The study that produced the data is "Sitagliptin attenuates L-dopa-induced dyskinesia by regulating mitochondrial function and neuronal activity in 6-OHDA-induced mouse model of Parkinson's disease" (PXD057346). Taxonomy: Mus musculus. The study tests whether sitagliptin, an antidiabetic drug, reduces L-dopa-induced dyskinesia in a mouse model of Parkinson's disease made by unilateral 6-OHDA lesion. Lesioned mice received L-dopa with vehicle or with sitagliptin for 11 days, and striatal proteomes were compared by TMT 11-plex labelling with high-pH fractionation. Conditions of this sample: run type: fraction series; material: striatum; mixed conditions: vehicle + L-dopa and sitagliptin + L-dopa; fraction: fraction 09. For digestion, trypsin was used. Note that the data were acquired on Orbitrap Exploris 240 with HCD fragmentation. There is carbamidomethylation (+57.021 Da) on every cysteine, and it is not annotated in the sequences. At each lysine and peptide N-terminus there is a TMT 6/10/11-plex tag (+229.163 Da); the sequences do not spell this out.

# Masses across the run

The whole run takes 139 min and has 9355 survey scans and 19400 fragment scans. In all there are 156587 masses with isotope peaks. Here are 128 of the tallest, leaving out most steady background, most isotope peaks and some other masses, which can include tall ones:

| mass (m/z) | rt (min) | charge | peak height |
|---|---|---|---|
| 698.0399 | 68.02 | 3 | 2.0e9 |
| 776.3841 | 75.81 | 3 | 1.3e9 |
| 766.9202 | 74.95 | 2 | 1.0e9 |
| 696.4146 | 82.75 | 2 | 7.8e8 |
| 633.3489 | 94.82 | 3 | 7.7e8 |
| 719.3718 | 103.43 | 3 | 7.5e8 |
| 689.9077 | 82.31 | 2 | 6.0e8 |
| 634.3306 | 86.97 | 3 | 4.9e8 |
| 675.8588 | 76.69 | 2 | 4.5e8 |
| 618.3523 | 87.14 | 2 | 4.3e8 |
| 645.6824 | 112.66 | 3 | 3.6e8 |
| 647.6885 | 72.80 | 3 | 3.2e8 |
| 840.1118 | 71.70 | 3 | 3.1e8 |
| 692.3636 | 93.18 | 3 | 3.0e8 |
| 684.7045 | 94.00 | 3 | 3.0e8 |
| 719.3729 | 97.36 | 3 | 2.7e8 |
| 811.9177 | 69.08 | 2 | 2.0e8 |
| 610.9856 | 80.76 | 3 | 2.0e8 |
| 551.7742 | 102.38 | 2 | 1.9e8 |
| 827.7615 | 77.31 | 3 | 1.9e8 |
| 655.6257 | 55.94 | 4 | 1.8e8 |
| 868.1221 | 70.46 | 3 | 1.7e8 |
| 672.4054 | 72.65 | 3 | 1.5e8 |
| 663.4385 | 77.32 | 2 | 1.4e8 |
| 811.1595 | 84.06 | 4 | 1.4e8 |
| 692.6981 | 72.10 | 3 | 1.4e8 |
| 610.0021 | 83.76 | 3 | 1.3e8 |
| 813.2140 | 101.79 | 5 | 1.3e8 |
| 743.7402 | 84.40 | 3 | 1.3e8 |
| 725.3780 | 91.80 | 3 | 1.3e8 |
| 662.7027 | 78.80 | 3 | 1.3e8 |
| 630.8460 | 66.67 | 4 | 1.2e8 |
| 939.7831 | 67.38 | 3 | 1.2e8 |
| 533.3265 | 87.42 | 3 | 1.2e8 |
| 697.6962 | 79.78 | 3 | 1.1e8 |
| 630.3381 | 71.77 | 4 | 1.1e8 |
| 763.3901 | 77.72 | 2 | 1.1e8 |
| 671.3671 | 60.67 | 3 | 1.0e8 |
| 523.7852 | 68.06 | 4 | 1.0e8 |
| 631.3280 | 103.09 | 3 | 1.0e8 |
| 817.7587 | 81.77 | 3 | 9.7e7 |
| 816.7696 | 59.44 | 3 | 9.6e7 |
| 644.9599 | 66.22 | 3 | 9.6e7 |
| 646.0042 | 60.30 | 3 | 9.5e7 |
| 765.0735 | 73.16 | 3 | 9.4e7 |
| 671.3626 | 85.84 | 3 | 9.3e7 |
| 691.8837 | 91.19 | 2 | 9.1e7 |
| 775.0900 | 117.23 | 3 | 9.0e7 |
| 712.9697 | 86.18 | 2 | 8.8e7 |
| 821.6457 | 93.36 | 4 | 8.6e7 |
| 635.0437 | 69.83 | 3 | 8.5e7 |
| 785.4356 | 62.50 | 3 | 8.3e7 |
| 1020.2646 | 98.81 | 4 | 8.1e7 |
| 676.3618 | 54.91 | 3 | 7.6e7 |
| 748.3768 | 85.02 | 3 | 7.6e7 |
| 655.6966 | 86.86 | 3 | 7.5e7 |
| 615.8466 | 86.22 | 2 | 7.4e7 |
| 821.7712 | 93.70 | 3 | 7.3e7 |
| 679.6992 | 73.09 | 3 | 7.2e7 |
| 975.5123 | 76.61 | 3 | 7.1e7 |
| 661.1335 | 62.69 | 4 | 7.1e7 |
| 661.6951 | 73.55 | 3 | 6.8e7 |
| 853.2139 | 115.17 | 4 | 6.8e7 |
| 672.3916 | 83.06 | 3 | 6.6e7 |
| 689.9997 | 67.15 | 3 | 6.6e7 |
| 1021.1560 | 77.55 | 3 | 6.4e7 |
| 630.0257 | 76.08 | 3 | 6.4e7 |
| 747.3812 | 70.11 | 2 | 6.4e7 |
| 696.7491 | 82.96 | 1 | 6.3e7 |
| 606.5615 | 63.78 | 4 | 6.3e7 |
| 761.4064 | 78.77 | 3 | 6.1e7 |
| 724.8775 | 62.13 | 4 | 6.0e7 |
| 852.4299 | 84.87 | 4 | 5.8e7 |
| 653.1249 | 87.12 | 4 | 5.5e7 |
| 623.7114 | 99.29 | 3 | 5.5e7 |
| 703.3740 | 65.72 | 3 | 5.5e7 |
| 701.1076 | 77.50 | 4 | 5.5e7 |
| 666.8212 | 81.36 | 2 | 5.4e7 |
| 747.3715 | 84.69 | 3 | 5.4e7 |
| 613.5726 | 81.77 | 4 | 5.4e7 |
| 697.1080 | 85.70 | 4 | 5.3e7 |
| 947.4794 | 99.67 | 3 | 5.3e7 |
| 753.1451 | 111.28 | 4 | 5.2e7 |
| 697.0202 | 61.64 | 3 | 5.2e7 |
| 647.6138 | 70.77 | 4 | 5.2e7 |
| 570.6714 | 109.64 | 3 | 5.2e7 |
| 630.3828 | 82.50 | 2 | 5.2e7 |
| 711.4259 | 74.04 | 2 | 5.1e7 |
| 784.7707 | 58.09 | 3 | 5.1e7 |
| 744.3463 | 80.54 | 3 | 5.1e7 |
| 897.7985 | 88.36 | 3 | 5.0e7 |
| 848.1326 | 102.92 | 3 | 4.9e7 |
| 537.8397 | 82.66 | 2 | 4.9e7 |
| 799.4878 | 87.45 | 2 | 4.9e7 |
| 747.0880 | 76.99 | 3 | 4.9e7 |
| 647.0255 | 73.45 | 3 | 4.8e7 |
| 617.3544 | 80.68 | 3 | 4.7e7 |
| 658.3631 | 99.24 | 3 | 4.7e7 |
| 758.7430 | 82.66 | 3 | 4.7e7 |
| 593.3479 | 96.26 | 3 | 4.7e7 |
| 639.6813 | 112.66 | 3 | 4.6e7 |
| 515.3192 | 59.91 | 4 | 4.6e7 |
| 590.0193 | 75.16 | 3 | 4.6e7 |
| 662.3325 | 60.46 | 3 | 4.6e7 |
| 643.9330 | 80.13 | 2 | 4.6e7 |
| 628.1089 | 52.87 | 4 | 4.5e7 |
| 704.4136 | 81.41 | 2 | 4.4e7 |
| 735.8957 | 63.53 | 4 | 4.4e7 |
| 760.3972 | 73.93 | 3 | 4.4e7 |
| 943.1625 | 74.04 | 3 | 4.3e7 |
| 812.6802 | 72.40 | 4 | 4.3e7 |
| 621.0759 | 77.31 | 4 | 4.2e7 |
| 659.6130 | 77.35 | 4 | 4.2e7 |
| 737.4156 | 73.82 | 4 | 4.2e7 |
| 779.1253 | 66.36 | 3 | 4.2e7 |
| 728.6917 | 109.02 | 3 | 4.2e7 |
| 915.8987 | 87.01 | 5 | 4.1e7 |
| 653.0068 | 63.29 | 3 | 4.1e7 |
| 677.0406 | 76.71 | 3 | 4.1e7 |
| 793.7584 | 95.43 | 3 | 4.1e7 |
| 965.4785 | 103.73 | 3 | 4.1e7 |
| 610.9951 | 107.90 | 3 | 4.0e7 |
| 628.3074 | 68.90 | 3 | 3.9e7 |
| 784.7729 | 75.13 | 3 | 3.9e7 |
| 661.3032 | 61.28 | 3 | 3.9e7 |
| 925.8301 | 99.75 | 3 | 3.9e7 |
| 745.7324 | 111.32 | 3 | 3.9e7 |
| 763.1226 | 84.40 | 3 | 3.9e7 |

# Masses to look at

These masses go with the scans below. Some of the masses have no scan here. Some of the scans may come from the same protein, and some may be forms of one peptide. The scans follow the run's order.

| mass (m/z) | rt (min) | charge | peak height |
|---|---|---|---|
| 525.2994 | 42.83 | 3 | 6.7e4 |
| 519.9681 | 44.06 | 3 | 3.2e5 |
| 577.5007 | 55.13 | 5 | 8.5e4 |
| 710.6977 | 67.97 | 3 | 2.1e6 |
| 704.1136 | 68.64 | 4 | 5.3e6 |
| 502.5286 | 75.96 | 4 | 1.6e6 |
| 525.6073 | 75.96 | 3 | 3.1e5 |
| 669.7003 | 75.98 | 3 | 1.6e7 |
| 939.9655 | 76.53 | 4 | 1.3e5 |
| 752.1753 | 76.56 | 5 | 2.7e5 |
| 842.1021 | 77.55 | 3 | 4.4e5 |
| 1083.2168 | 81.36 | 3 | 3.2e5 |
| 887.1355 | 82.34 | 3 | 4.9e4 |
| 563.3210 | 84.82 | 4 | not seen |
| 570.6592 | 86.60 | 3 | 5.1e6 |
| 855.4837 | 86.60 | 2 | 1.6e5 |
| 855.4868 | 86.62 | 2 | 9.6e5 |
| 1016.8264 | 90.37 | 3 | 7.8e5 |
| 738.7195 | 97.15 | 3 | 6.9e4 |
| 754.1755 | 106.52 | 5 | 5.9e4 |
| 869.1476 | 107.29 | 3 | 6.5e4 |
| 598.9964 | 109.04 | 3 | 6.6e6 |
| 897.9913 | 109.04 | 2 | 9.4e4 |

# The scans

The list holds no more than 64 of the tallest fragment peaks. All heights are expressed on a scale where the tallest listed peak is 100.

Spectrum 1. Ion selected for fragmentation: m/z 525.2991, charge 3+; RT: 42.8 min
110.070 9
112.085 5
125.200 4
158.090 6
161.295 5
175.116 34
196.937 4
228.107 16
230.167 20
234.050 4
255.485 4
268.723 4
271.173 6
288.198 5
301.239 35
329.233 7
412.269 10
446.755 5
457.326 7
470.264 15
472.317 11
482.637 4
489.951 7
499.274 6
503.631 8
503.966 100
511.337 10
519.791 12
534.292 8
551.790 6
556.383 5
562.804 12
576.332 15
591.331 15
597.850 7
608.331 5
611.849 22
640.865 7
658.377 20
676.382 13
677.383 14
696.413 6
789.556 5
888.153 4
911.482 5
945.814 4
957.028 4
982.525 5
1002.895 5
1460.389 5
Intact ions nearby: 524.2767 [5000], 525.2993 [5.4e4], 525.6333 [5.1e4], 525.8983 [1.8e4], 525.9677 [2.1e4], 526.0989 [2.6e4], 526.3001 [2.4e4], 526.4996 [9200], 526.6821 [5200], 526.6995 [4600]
Ions assigned: Imm-R-NH3 at 112.085 | y1-NH3 at 158.090 | y1 at 175.116 | intact tag at 230.167 | y2-NH3 at 271.173 | y2 at 288.198 | a1 at 301.239 | b1 at 329.233 | b2-CH4SO at 412.269 | y4 at 472.317 | prec-CH4SO(3+) at 503.966 | b3-CH4SO at 511.337 | b8(2+) at 551.790 | b9(2+) at 608.331 | y6 at 658.377 | b5-CH4SO at 696.413 | y9-NH3 at 982.525
Plausible peptides:
#1 VM[Oxidation]VANRGEIAIR: 99%
From: Pyruvate carboxylase, mitochondrial (Pc, Q05920)

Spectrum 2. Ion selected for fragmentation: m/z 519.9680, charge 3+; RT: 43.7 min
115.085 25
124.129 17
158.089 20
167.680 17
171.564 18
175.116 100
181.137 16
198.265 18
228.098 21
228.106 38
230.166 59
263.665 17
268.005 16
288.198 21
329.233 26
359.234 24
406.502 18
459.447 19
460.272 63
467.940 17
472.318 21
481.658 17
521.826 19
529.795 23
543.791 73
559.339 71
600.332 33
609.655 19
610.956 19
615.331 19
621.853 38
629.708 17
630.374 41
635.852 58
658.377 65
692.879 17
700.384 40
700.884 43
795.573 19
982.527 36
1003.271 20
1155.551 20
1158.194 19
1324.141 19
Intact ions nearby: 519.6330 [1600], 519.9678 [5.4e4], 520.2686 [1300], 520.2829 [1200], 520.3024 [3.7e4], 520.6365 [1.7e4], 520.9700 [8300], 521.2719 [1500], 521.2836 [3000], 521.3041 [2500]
Relative to scan 1, the neutral mass is about 15.99 Da lighter. Recurring here: that scan's b1, y1, y2, y4 and y6. Moved by the same mass, divided by the ion's charge: that scan's b8(2+) to 543.791, b9(2+) to 600.332.
Ions assigned: y1-NH3 at 158.089 | y1 at 175.116 | intact tag at 230.166 | y2 at 288.198 | b1 at 329.233 | y3 at 359.234 | b2 at 460.272 | y4 at 472.318 | b8(2+) at 543.791 | b3 at 559.339 | b9(2+) at 600.332 | y11(2+) at 615.331 | b4 at 630.374 | b10(2+) at 635.852 | y6 at 658.377 | y9-NH3 at 982.527
Plausible peptides:
#1 VMVANRGEIAIR: 99%
From: Pyruvate carboxylase, mitochondrial (Pc, Q05920)

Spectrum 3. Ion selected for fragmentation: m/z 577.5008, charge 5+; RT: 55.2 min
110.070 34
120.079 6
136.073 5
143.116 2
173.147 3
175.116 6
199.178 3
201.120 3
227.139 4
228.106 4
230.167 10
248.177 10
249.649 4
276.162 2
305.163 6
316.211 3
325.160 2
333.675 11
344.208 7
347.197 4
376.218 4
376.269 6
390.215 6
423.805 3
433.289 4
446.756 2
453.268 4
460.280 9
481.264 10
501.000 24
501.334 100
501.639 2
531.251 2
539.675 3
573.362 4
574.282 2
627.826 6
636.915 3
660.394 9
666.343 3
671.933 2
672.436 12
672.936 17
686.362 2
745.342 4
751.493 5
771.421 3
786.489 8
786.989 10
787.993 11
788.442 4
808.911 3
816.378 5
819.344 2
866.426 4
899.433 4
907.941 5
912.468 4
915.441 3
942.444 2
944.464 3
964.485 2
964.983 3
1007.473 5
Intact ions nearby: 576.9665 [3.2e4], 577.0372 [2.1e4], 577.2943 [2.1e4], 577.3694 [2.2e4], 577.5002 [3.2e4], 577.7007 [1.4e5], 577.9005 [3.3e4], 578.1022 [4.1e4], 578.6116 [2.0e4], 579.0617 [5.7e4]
Ions assigned: Imm-H at 110.070 | Imm-F at 120.079 | y1 at 175.116 | intact tag at 230.167 | y2 at 276.162 | b3(2+) at 305.163 | a1 at 316.211 | b4-NH3(2+) at 325.160 | b4(2+) at 333.675 | b1 at 344.208 | y3 at 347.197 | b5(2+) at 390.215 | b6(2+) at 446.756 | a2 at 453.268 | y4 at 460.280 | b2 at 481.264 | y5 at 573.362 | y6 at 660.394 | b4 at 666.343 | y7-NH3 at 771.421 | y7 at 788.442 | b12(2+) at 808.911 | y15(2+) at 866.426 | b14(2+) at 944.464
Plausible peptides:
#1 NHQGLLLM[Oxidation]DTTFRDAHQSLLATR: 99%
From: Pyruvate carboxylase, mitochondrial (Pc, Q05920)

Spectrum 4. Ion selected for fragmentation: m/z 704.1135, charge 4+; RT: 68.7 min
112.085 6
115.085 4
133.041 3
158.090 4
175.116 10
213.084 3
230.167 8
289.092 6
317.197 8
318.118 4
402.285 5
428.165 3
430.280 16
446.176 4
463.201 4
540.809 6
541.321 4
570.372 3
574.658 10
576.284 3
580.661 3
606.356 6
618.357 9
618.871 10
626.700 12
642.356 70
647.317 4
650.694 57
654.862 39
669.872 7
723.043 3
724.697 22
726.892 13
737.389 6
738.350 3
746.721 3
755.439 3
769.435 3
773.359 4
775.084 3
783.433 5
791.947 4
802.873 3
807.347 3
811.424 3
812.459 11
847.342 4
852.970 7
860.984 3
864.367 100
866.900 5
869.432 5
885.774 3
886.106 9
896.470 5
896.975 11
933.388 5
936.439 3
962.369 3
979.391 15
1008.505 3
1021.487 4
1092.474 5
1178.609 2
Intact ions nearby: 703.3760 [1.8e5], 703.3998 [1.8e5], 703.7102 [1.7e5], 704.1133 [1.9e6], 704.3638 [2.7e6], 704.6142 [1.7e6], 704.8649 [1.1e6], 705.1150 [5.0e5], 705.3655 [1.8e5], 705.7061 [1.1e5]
Ions assigned: Imm-R-NH3 at 112.085 | Imm-C(cam) at 133.041 | y1-NH3 at 158.090 | y1 at 175.116 | internal PD at 213.084 | intact tag at 230.167 | internal QC at 289.092 | b1 at 317.197 | y2-NH3 at 318.118 | a2 at 402.285 | b2 at 430.280 | y3-NH3 at 446.176 | y3 at 463.201 | b8(2+) at 541.321 | b13(3+) at 574.658 | y4 at 576.284 | b4 at 642.356 | y5 at 647.317 | b15(3+) at 650.694 | b10(2+) at 669.872 | b17(3+) at 723.043 | y18(3+) at 724.697 | b11(2+) at 726.892 | y12(2+) at 738.350 | b18(3+) at 746.721 | b5 at 755.439 | b12(2+) at 783.433 | y13(2+) at 802.873 | y6 at 807.347 | b6 at 812.459 | y7-NH3 at 847.342 | b13-NH3(2+) at 852.970 | y7 at 864.367 | y14(2+) at 866.900 | y15-NH3(2+) at 936.439 | y8-NH3 at 962.369 | y8 at 979.391 | y17-NH3(2+) at 1021.487 | y9 at 1092.474
Plausible peptides:
#1 SLPDLGLRQENIRIN[Deamidated]GCAIQCR: 99%
From: Pyruvate carboxylase, mitochondrial (Pc, Q05920)

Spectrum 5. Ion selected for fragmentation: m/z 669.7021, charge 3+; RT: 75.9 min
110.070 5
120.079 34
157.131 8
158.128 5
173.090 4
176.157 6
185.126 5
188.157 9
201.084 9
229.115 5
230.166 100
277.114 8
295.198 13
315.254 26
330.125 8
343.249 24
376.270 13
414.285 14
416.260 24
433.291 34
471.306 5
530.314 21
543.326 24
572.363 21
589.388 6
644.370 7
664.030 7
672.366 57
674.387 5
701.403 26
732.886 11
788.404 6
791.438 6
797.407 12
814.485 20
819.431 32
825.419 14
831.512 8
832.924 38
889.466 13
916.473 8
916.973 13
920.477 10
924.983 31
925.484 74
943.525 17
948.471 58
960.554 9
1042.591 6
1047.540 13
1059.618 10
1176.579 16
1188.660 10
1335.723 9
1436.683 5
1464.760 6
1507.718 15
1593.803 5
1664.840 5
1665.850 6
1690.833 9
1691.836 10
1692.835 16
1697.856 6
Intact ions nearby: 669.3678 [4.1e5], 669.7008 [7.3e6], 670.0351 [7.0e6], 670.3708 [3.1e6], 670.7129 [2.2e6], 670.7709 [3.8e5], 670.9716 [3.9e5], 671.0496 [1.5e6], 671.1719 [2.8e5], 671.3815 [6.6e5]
Ions assigned: Imm-F at 120.079 | internal AE-CO at 173.090 | internal AE at 201.084 | internal EV at 229.115 | intact tag at 230.166 | internal EF at 277.114 | y3(2+) at 295.198 | a1 at 315.254 | internal AEE at 330.125 | b1 at 343.249 | y1 at 376.270 | b2 at 414.285 | y5(2+) at 416.260 | y2 at 433.291 | y7(2+) at 530.314 | b3 at 543.326 | y3-NH3 at 572.363 | y3 at 589.388 | a4 at 644.370 | prec-NH3(3+) at 664.030 | b4 at 672.366 | y4-NH3 at 701.403 | y10(2+) at 732.886 | y11-H2O(2+) at 788.404 | a5 at 791.438 | y11(2+) at 797.407 | y5-NH3 at 814.485 | b5 at 819.431 | y5 at 831.512 | y12(2+) at 832.924 | a6 at 920.477 | y6-NH3 at 943.525 | b6 at 948.471 | y6 at 960.554 | y7-NH3 at 1042.591 | b7 at 1047.540 | y7 at 1059.618 | b8 at 1176.579 | y8 at 1188.660 | y9 at 1335.723 | y10 at 1464.760 | y11 at 1593.803 | y12 at 1664.840 | y12 iso1 at 1665.850
Plausible peptides:
#1 IAEEFEVELERGK: 99%
From: Pyruvate carboxylase, mitochondrial (Pc, Q05920)

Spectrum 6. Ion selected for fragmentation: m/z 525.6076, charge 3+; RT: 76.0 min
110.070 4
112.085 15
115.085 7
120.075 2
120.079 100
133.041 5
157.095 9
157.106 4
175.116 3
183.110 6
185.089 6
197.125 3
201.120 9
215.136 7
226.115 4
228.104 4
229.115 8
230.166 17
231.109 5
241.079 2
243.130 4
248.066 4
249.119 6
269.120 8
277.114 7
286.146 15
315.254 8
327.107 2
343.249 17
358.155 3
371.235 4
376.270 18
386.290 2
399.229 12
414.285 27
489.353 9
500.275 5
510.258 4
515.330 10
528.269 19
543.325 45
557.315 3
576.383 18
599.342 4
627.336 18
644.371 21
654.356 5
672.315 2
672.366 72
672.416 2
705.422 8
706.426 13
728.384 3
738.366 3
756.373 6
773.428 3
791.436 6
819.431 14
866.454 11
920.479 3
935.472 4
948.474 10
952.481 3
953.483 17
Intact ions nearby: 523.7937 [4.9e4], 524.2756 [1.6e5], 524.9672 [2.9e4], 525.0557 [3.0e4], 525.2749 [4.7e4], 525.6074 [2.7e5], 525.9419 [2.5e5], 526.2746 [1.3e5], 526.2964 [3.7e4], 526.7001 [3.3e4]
Relative to scan 5, the neutral mass is about 432.28 Da lighter. The peaks in common include that scan's b1, b2, b3, b4, b5 and b6. Shifted by that mass: scan 5's y5 to 399.229 (y3 here), y6 to 528.269 (y4 here), y7 to 627.336 (y5 here), y8 to 756.373 (y6 here).
Ions assigned: Imm-R-NH3 at 112.085 | Imm-F at 120.079 | y1-H2O at 157.106 | y1 at 175.116 | internal EV-CO at 201.120 | internal EL-CO at 215.136 | internal EV at 229.115 | intact tag at 230.166 | internal EL at 243.130 | internal EF-CO at 249.119 | y2-NH3 at 269.120 | internal EF at 277.114 | y2 at 286.146 | a1 at 315.254 | b1 at 343.249 | internal EVE at 358.155 | a2 at 386.290 | y3 at 399.229 | b2 at 414.285 | y4-H2O at 510.258 | a3 at 515.330 | y4 at 528.269 | b3 at 543.325 | y5 at 627.336 | a4 at 644.371 | b4-H2O at 654.356 | b4 at 672.366 | y6-H2O at 738.366 | y6 at 756.373 | a5 at 791.436 | b5 at 819.431 | a6 at 920.479 | b6 at 948.474
Plausible peptides:
#1 IAEEFEVELE[Dehydrated]R: 90%
From: Pyruvate carboxylase, mitochondrial (Pc, Q05920)

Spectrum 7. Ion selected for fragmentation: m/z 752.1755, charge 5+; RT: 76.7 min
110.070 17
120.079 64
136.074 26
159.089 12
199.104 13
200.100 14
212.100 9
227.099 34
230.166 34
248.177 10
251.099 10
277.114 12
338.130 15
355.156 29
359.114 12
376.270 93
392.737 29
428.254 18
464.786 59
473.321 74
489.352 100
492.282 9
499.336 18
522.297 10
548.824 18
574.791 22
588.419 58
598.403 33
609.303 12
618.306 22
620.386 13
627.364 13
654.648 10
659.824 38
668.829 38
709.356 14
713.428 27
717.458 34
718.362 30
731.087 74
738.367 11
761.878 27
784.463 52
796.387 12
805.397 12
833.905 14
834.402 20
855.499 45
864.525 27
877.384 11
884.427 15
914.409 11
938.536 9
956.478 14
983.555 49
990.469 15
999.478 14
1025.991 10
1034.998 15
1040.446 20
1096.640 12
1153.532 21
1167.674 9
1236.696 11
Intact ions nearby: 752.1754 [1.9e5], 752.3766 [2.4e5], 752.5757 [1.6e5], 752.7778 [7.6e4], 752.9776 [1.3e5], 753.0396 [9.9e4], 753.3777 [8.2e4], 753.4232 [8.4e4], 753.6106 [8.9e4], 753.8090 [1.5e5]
Ions assigned: Imm-F at 120.079 | internal PE-CO at 199.104 | internal PE at 227.099 | intact tag at 230.166 | internal FE at 277.114 | internal PEQ at 355.156 | internal QDD at 359.114 | y1 at 376.270 | y2 at 489.352 | b8(2+) at 574.791 | y3 at 588.419 | b9-H2O(2+) at 609.303 | b9(2+) at 618.306 | b10-H2O(2+) at 659.824 | b10(2+) at 668.829 | b11-H2O(2+) at 709.356 | y4 at 717.458 | b11(2+) at 718.362 | b12(2+) at 761.878 | b13-H2O(2+) at 796.387 | b13(2+) at 805.397 | b14(2+) at 833.905 | b14(2+) iso1 at 834.402 | y5 at 864.525 | b15(2+) at 884.427 | b17-NH3(2+) at 990.469 | b18-NH3(2+) at 1025.991
Plausible peptides:
#1 RCSVTSVESTVSSGTQTAIQDDPEQFEVIK: 90%
From: Brefeldin A-inhibited guanine nucleotide-exchange protein 2 (Arfgef2, A2A5R2)

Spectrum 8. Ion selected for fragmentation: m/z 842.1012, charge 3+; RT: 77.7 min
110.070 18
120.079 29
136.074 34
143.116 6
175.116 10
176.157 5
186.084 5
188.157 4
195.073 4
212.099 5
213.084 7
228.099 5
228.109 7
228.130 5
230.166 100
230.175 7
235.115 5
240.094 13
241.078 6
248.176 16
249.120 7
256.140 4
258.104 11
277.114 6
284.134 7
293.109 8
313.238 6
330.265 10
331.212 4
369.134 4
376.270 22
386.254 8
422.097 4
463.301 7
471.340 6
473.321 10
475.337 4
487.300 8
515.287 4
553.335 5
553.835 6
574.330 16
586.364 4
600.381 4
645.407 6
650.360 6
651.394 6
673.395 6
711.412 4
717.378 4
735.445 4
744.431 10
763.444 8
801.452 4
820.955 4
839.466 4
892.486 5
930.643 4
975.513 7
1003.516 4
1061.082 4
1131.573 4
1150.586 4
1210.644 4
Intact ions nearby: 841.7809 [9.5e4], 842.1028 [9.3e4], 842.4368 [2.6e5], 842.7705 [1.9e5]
Ions assigned: no assignments
Plausible peptides: unassigned

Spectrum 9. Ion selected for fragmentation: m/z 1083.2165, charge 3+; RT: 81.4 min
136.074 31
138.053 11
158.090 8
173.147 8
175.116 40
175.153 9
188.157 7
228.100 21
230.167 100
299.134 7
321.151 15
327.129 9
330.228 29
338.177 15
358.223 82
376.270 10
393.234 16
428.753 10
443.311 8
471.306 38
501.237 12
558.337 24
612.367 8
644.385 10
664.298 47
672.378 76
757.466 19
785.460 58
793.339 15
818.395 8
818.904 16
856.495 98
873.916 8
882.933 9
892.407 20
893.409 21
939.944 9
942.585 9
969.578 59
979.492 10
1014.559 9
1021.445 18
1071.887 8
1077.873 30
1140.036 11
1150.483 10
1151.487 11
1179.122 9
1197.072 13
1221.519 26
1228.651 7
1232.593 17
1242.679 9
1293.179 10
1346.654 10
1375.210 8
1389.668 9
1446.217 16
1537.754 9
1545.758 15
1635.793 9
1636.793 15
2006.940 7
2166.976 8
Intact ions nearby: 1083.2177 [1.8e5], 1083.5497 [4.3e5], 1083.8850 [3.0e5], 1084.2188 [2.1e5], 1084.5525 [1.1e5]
Ions assigned: Imm-Y at 136.074 | y1-NH3 at 158.090 | y1 at 175.116 | intact tag at 230.167 | internal YY-CO at 299.134 | y2-NH3 at 321.151 | internal YY at 327.129 | a1 at 330.228 | y2 at 338.177 | b1 at 358.223 | a2 at 443.311 | b2 at 471.306 | y3 at 501.237 | b3 at 558.337 | a4 at 644.385 | y4 at 664.298 | b4 at 672.378 | a5 at 757.466 | b5 at 785.460 | y5 at 793.339 | y11(2+) at 818.395 | b6 at 856.495 | y12-NH3(2+) at 873.916 | y6 at 892.407 | y6 iso1 at 893.409 | b7 at 969.578 | y7 at 1021.445 | y16(2+) at 1140.036 | y8 at 1150.483 | y8 iso1 at 1151.487 | y9 at 1221.519 | b9 at 1242.679 | y11 at 1635.793 | y11 iso1 at 1636.793
Plausible peptides:
#1 QLSNLALLCQNQGKAEEVEYYYR: 99%
From: Kinesin light chain 2 (Klc2, O88448)

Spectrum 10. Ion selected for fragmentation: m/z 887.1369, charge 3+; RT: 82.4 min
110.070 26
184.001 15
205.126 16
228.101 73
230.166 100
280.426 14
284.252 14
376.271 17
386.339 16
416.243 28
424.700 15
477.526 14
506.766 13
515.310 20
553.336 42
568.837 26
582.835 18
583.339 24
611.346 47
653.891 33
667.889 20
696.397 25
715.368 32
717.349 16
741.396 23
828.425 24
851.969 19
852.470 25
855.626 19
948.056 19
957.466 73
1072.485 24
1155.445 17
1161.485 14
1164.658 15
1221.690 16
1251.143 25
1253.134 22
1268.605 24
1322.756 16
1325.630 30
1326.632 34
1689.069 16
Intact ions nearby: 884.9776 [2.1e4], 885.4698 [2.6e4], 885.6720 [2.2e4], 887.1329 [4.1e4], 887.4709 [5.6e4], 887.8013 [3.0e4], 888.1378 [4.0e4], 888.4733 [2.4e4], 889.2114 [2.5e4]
Ions assigned: intact tag at 230.166 | b1 at 416.243 | b2 at 515.310 | y5 at 553.336 | b5(2+) at 582.835 | b5(2+) iso1 at 583.339 | b6(2+) at 611.346 | b7(2+) at 667.889 | b8(2+) at 696.397 | y7 at 741.396 | y8 at 828.425 | b11(2+) at 851.969 | b11(2+) iso1 at 852.470 | y9 at 957.466 | y10 at 1072.485 | b5 at 1164.658 | b6 at 1221.690 | y12 at 1268.605 | y13 at 1325.630 | y13 iso1 at 1326.632
Plausible peptides:
#1 WVKYEGIGPVDESGMPIAPR: 99%
From: Vinexin (Sorbs3, Q9R1Z8)

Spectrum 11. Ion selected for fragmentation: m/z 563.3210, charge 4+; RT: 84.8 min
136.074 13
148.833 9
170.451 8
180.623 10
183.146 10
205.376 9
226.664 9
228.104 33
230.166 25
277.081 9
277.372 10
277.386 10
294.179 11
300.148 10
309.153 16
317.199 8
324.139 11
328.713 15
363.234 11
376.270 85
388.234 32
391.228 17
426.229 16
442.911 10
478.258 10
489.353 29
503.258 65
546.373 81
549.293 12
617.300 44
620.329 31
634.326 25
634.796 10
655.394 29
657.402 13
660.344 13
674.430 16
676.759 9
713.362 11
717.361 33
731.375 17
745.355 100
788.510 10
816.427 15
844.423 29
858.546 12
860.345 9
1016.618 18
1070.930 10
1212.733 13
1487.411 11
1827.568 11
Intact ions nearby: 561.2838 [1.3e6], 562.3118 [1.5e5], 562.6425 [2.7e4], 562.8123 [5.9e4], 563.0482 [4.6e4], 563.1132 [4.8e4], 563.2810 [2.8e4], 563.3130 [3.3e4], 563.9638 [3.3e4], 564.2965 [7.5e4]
Ions assigned: intact tag at 230.166 | internal VPP at 294.179 | b1 at 317.199 | y1 at 376.270 | b2 at 388.234 | internal VPPP at 391.228 | internal PVSAA at 426.229 | internal PPPVS at 478.258 | y2 at 489.353 | b3 at 503.258 | y3 at 546.373 | internal PPPVSA at 549.293 | b4 at 617.300 | y11(2+) at 655.394 | y4-NH3 at 657.402 | y4 at 674.430 | a5 at 717.361 | b5 at 745.355 | a6 at 816.427 | b6 at 844.423 | y6 at 858.546 | y8 at 1016.618 | y10 at 1212.733
Plausible peptides:
#1 SADNQVPPPVSAALQGIK: 99%
From: HEAT repeat-containing protein 5B (Heatr5b, Q8C547)

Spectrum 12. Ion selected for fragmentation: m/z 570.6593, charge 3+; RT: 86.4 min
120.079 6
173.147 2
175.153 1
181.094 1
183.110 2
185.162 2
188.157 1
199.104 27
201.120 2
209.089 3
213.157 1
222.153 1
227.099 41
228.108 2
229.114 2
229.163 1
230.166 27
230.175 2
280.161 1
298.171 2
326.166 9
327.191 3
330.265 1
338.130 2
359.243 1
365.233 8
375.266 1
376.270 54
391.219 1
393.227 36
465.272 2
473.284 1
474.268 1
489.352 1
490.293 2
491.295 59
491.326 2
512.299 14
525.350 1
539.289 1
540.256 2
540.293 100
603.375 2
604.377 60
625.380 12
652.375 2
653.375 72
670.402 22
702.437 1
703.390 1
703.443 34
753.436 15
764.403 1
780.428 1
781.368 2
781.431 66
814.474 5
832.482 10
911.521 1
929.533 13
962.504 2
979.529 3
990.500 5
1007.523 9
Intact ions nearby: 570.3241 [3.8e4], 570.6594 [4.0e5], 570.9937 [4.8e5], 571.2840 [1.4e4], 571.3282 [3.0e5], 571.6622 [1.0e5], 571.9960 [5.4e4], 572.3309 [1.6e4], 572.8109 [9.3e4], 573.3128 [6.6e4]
Ions assigned: Imm-F at 120.079 | internal VL-CO at 185.162 | internal PE-CO at 199.104 | internal EV-CO at 201.120 | internal PE-H2O at 209.089 | internal VL at 213.157 | internal PE at 227.099 | internal EV at 229.114 | intact tag at 230.166 | internal PEV at 326.166 | y1-NH3 at 359.243 | a1 at 365.233 | y1 at 376.270 | b1 at 393.227 | y6(2+) at 465.272 | y2-H2O at 473.284 | y2-NH3 at 474.268 | y2 at 491.295 | a2 at 512.299 | b2 at 540.293 | y3 at 604.377 | a3 at 625.380 | b3 at 653.375 | y4 at 703.443 | a4 at 753.436 | b4-NH3 at 764.403 | b4 at 781.431 | y5-H2O at 814.474 | y5 at 832.482 | y6-H2O at 911.521 | y6 at 929.533 | a6 at 979.529 | b6-NH3 at 990.500 | b6 at 1007.523
Plausible peptides:
#1 YFLQPEVLDK: 99%
From: Neutral cholesterol ester hydrolase 1 (Nceh1, Q8BLF1)

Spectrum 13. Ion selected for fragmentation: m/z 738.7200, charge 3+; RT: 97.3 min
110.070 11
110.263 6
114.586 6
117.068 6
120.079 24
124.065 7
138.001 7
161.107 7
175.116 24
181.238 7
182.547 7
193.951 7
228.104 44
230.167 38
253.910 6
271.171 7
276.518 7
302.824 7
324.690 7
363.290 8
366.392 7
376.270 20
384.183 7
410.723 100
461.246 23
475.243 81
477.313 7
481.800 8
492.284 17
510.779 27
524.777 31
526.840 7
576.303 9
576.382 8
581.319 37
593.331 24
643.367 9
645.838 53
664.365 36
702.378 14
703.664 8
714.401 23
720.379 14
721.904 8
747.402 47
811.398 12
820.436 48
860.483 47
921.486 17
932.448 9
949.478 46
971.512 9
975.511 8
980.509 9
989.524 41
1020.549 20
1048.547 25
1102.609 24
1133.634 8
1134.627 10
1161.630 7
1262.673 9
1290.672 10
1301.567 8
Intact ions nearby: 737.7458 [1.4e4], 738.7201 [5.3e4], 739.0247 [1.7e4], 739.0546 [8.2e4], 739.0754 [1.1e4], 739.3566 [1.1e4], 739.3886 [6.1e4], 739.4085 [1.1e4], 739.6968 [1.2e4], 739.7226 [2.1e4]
Ions assigned: Imm-F at 120.079 | y1 at 175.116 | intact tag at 230.167 | y2-NH3 at 271.171 | b5(2+) at 410.723 | b6(2+) at 475.243 | y4 at 492.284 | b7(2+) at 524.777 | y5-NH3 at 576.303 | b8(2+) at 581.319 | y5 at 593.331 | b9(2+) at 645.838 | y6 at 664.365 | b10(2+) at 702.378 | y7-CH4SO at 747.402 | y7 at 811.398 | b5 at 820.436 | y8-CH4SO at 860.483 | a6 at 921.486 | b6-NH3 at 932.448 | b6 at 949.478 | y9-CH4SO at 989.524 | a7 at 1020.549 | b7 at 1048.547 | y10-CH4SO at 1102.609 | a8 at 1133.634 | b8 at 1161.630 | a9 at 1262.673 | b9 at 1290.672
Plausible peptides:
#1 RATFDEVLELM[Oxidation]ATGFLR: 99%
From: HEAT repeat-containing protein 5B (Heatr5b, Q8C547)

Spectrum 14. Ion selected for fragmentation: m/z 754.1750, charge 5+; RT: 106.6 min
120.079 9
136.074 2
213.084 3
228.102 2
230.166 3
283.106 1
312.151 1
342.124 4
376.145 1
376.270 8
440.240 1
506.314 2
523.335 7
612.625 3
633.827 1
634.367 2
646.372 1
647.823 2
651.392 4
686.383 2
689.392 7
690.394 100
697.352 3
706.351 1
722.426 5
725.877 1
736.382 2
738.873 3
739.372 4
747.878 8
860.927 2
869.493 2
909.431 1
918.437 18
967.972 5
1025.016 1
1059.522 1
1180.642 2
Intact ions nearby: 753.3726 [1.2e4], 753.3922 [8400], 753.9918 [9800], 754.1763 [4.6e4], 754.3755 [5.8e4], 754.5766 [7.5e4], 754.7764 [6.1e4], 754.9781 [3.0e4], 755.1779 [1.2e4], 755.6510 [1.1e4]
Ions assigned: Imm-F at 120.079 | Imm-Y at 136.074 | internal PD at 213.084 | intact tag at 230.166 | internal PDV at 312.151 | internal PED at 342.124 | internal YPD at 376.145 | y1 at 376.270 | y2-NH3 at 506.314 | y2 at 523.335 | b14(3+) at 612.625 | y3-NH3 at 634.367 | b9(2+) at 647.823 | y3 at 651.392 | b4 at 686.383 | b10(2+) at 697.352 | y4 at 722.426 | b11-H2O(2+) at 738.873 | b11-NH3(2+) at 739.372 | b11(2+) at 747.878 | b13(2+) at 860.927 | y5 at 869.493 | b14-H2O(2+) at 909.431 | b14(2+) at 918.437 | b15(2+) at 967.972 | b17-NH3(2+) at 1059.522 | y8 at 1180.642
Plausible peptides:
#1 DLIDRHGEEVTPEDVLSAAM[Oxidation]YPDVFAQFK: 90%
From: Pyruvate carboxylase, mitochondrial (Pc, Q05920)

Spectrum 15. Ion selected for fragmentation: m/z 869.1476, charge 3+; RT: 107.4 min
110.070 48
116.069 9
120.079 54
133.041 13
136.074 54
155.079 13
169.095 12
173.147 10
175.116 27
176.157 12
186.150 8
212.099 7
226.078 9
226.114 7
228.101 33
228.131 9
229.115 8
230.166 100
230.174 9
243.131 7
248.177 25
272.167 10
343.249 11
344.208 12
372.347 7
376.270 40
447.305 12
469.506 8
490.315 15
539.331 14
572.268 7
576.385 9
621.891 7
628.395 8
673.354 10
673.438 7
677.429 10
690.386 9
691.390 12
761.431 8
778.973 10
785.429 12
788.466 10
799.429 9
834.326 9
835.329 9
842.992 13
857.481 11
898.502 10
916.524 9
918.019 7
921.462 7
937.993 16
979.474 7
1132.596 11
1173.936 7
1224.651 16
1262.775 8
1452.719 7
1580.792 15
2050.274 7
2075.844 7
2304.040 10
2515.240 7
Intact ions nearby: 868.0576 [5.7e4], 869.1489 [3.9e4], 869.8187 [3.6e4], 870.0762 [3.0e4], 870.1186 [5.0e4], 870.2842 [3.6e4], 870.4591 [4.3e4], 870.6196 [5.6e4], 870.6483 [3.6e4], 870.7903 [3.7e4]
Ions assigned: Imm-F at 120.079 | y1 at 175.116 | intact tag at 230.166 | b1 at 343.249 | b2 at 490.315 | b7(2+) at 621.891 | b5 at 788.466 | b11(2+) at 842.992 | b12(2+) at 916.524 | y14(2+) at 937.993
Plausible peptides:
#1 LFLQGPKIAEEFEVELER: 85%
From: Pyruvate carboxylase, mitochondrial (Pc, Q05920)

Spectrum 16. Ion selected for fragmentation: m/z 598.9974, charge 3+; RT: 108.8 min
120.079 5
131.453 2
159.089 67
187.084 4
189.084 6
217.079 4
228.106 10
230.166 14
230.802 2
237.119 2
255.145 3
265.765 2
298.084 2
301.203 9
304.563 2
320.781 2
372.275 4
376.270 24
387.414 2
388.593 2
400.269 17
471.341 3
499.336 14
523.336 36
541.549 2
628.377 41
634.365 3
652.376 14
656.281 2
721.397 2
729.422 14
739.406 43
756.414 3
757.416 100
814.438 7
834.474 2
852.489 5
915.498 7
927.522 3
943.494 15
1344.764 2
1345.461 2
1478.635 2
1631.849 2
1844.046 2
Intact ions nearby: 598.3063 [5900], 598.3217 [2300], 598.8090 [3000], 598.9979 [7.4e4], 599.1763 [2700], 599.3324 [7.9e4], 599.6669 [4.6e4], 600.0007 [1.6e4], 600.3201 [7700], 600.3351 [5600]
Ions assigned: Imm-F at 120.079 | Imm-W at 159.089 | internal SE-CO at 189.084 | internal SE at 217.079 | intact tag at 230.166 | b1 at 301.203 | a2 at 372.275 | y1 at 376.270 | b2 at 400.269 | a3 at 471.341 | b3 at 499.336 | y2 at 523.336 | b4 at 628.377 | y3-H2O at 634.365 | y3 at 652.376 | y4-H2O at 721.397 | a5 at 729.422 | y4 at 739.406 | b5 at 757.416 | y5-H2O at 834.474 | y5 at 852.489 | a6 at 915.498 | b6 at 943.494
Plausible peptides:
#1 AVVEEWLSEFK: 99%
From: Hyccin 2 (Hycc2, Q8C729)

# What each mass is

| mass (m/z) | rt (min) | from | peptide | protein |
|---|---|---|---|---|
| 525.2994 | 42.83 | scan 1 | VM[Oxidation]VANRGEIAIR | Pc |
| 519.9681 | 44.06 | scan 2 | VMVANRGEIAIR | Pc |
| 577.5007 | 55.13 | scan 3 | NHQGLLLM[Oxidation]DTTFRDAHQSLLATR | Pc |
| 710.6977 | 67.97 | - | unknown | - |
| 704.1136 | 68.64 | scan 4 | SLPDLGLRQENIRIN[Deamidated]GCAIQCR | Pc |
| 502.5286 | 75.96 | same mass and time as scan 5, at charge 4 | IAEEFEVELERGK | Pc |
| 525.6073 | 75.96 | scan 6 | IAEEFEVELE[Dehydrated]R | Pc |
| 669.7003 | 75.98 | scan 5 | IAEEFEVELERGK | Pc |
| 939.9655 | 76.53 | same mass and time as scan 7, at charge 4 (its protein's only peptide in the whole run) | RCSVTSVESTVSSGTQTAIQDDPEQFEVIK | Arfgef2 (rests on one peptide) |
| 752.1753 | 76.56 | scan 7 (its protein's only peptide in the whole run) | RCSVTSVESTVSSGTQTAIQDDPEQFEVIK | Arfgef2 (rests on one peptide) |
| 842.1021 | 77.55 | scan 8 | unknown | - |
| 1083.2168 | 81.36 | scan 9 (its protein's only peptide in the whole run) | QLSNLALLCQNQGKAEEVEYYYR | Klc2 (rests on one peptide) |
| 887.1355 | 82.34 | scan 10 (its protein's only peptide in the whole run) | WVKYEGIGPVDESGMPIAPR | Sorbs3 (rests on one peptide) |
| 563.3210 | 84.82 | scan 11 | SADNQVPPPVSAALQGIK | Heatr5b |
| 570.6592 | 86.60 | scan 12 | YFLQPEVLDK | Nceh1 |
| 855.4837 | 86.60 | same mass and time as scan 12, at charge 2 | YFLQPEVLDK | Nceh1 |
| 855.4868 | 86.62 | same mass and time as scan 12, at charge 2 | YFLQPEVLDK | Nceh1 |
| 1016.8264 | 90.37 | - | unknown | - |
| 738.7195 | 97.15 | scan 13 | RATFDEVLELM[Oxidation]ATGFLR | Heatr5b |
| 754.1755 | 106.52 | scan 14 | DLIDRHGEEVTPEDVLSAAM[Oxidation]YPDVFAQFK | Pc |
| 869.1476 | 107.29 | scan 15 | LFLQGPKIAEEFEVELER | Pc |
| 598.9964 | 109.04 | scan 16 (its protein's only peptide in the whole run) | AVVEEWLSEFK | Hycc2 (rests on one peptide) |
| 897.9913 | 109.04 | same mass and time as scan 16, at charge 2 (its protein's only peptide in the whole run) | AVVEEWLSEFK | Hycc2 (rests on one peptide) |

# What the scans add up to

- Scans 1, 2, 3, 4, 5, 6, 14 and 15: 7 peptides of Pyruvate carboxylase, mitochondrial (Pc, Q05920). These scans cover residues 40-51, 356-377, 559-581, 993-1021 and 1037-1056 of its 1178 residues.
- Scans 11 and 13: 2 peptides of HEAT repeat-containing protein 5B (Heatr5b, Q8C547). These scans cover residues 264-280 and 1796-1813 of its 2070 residues.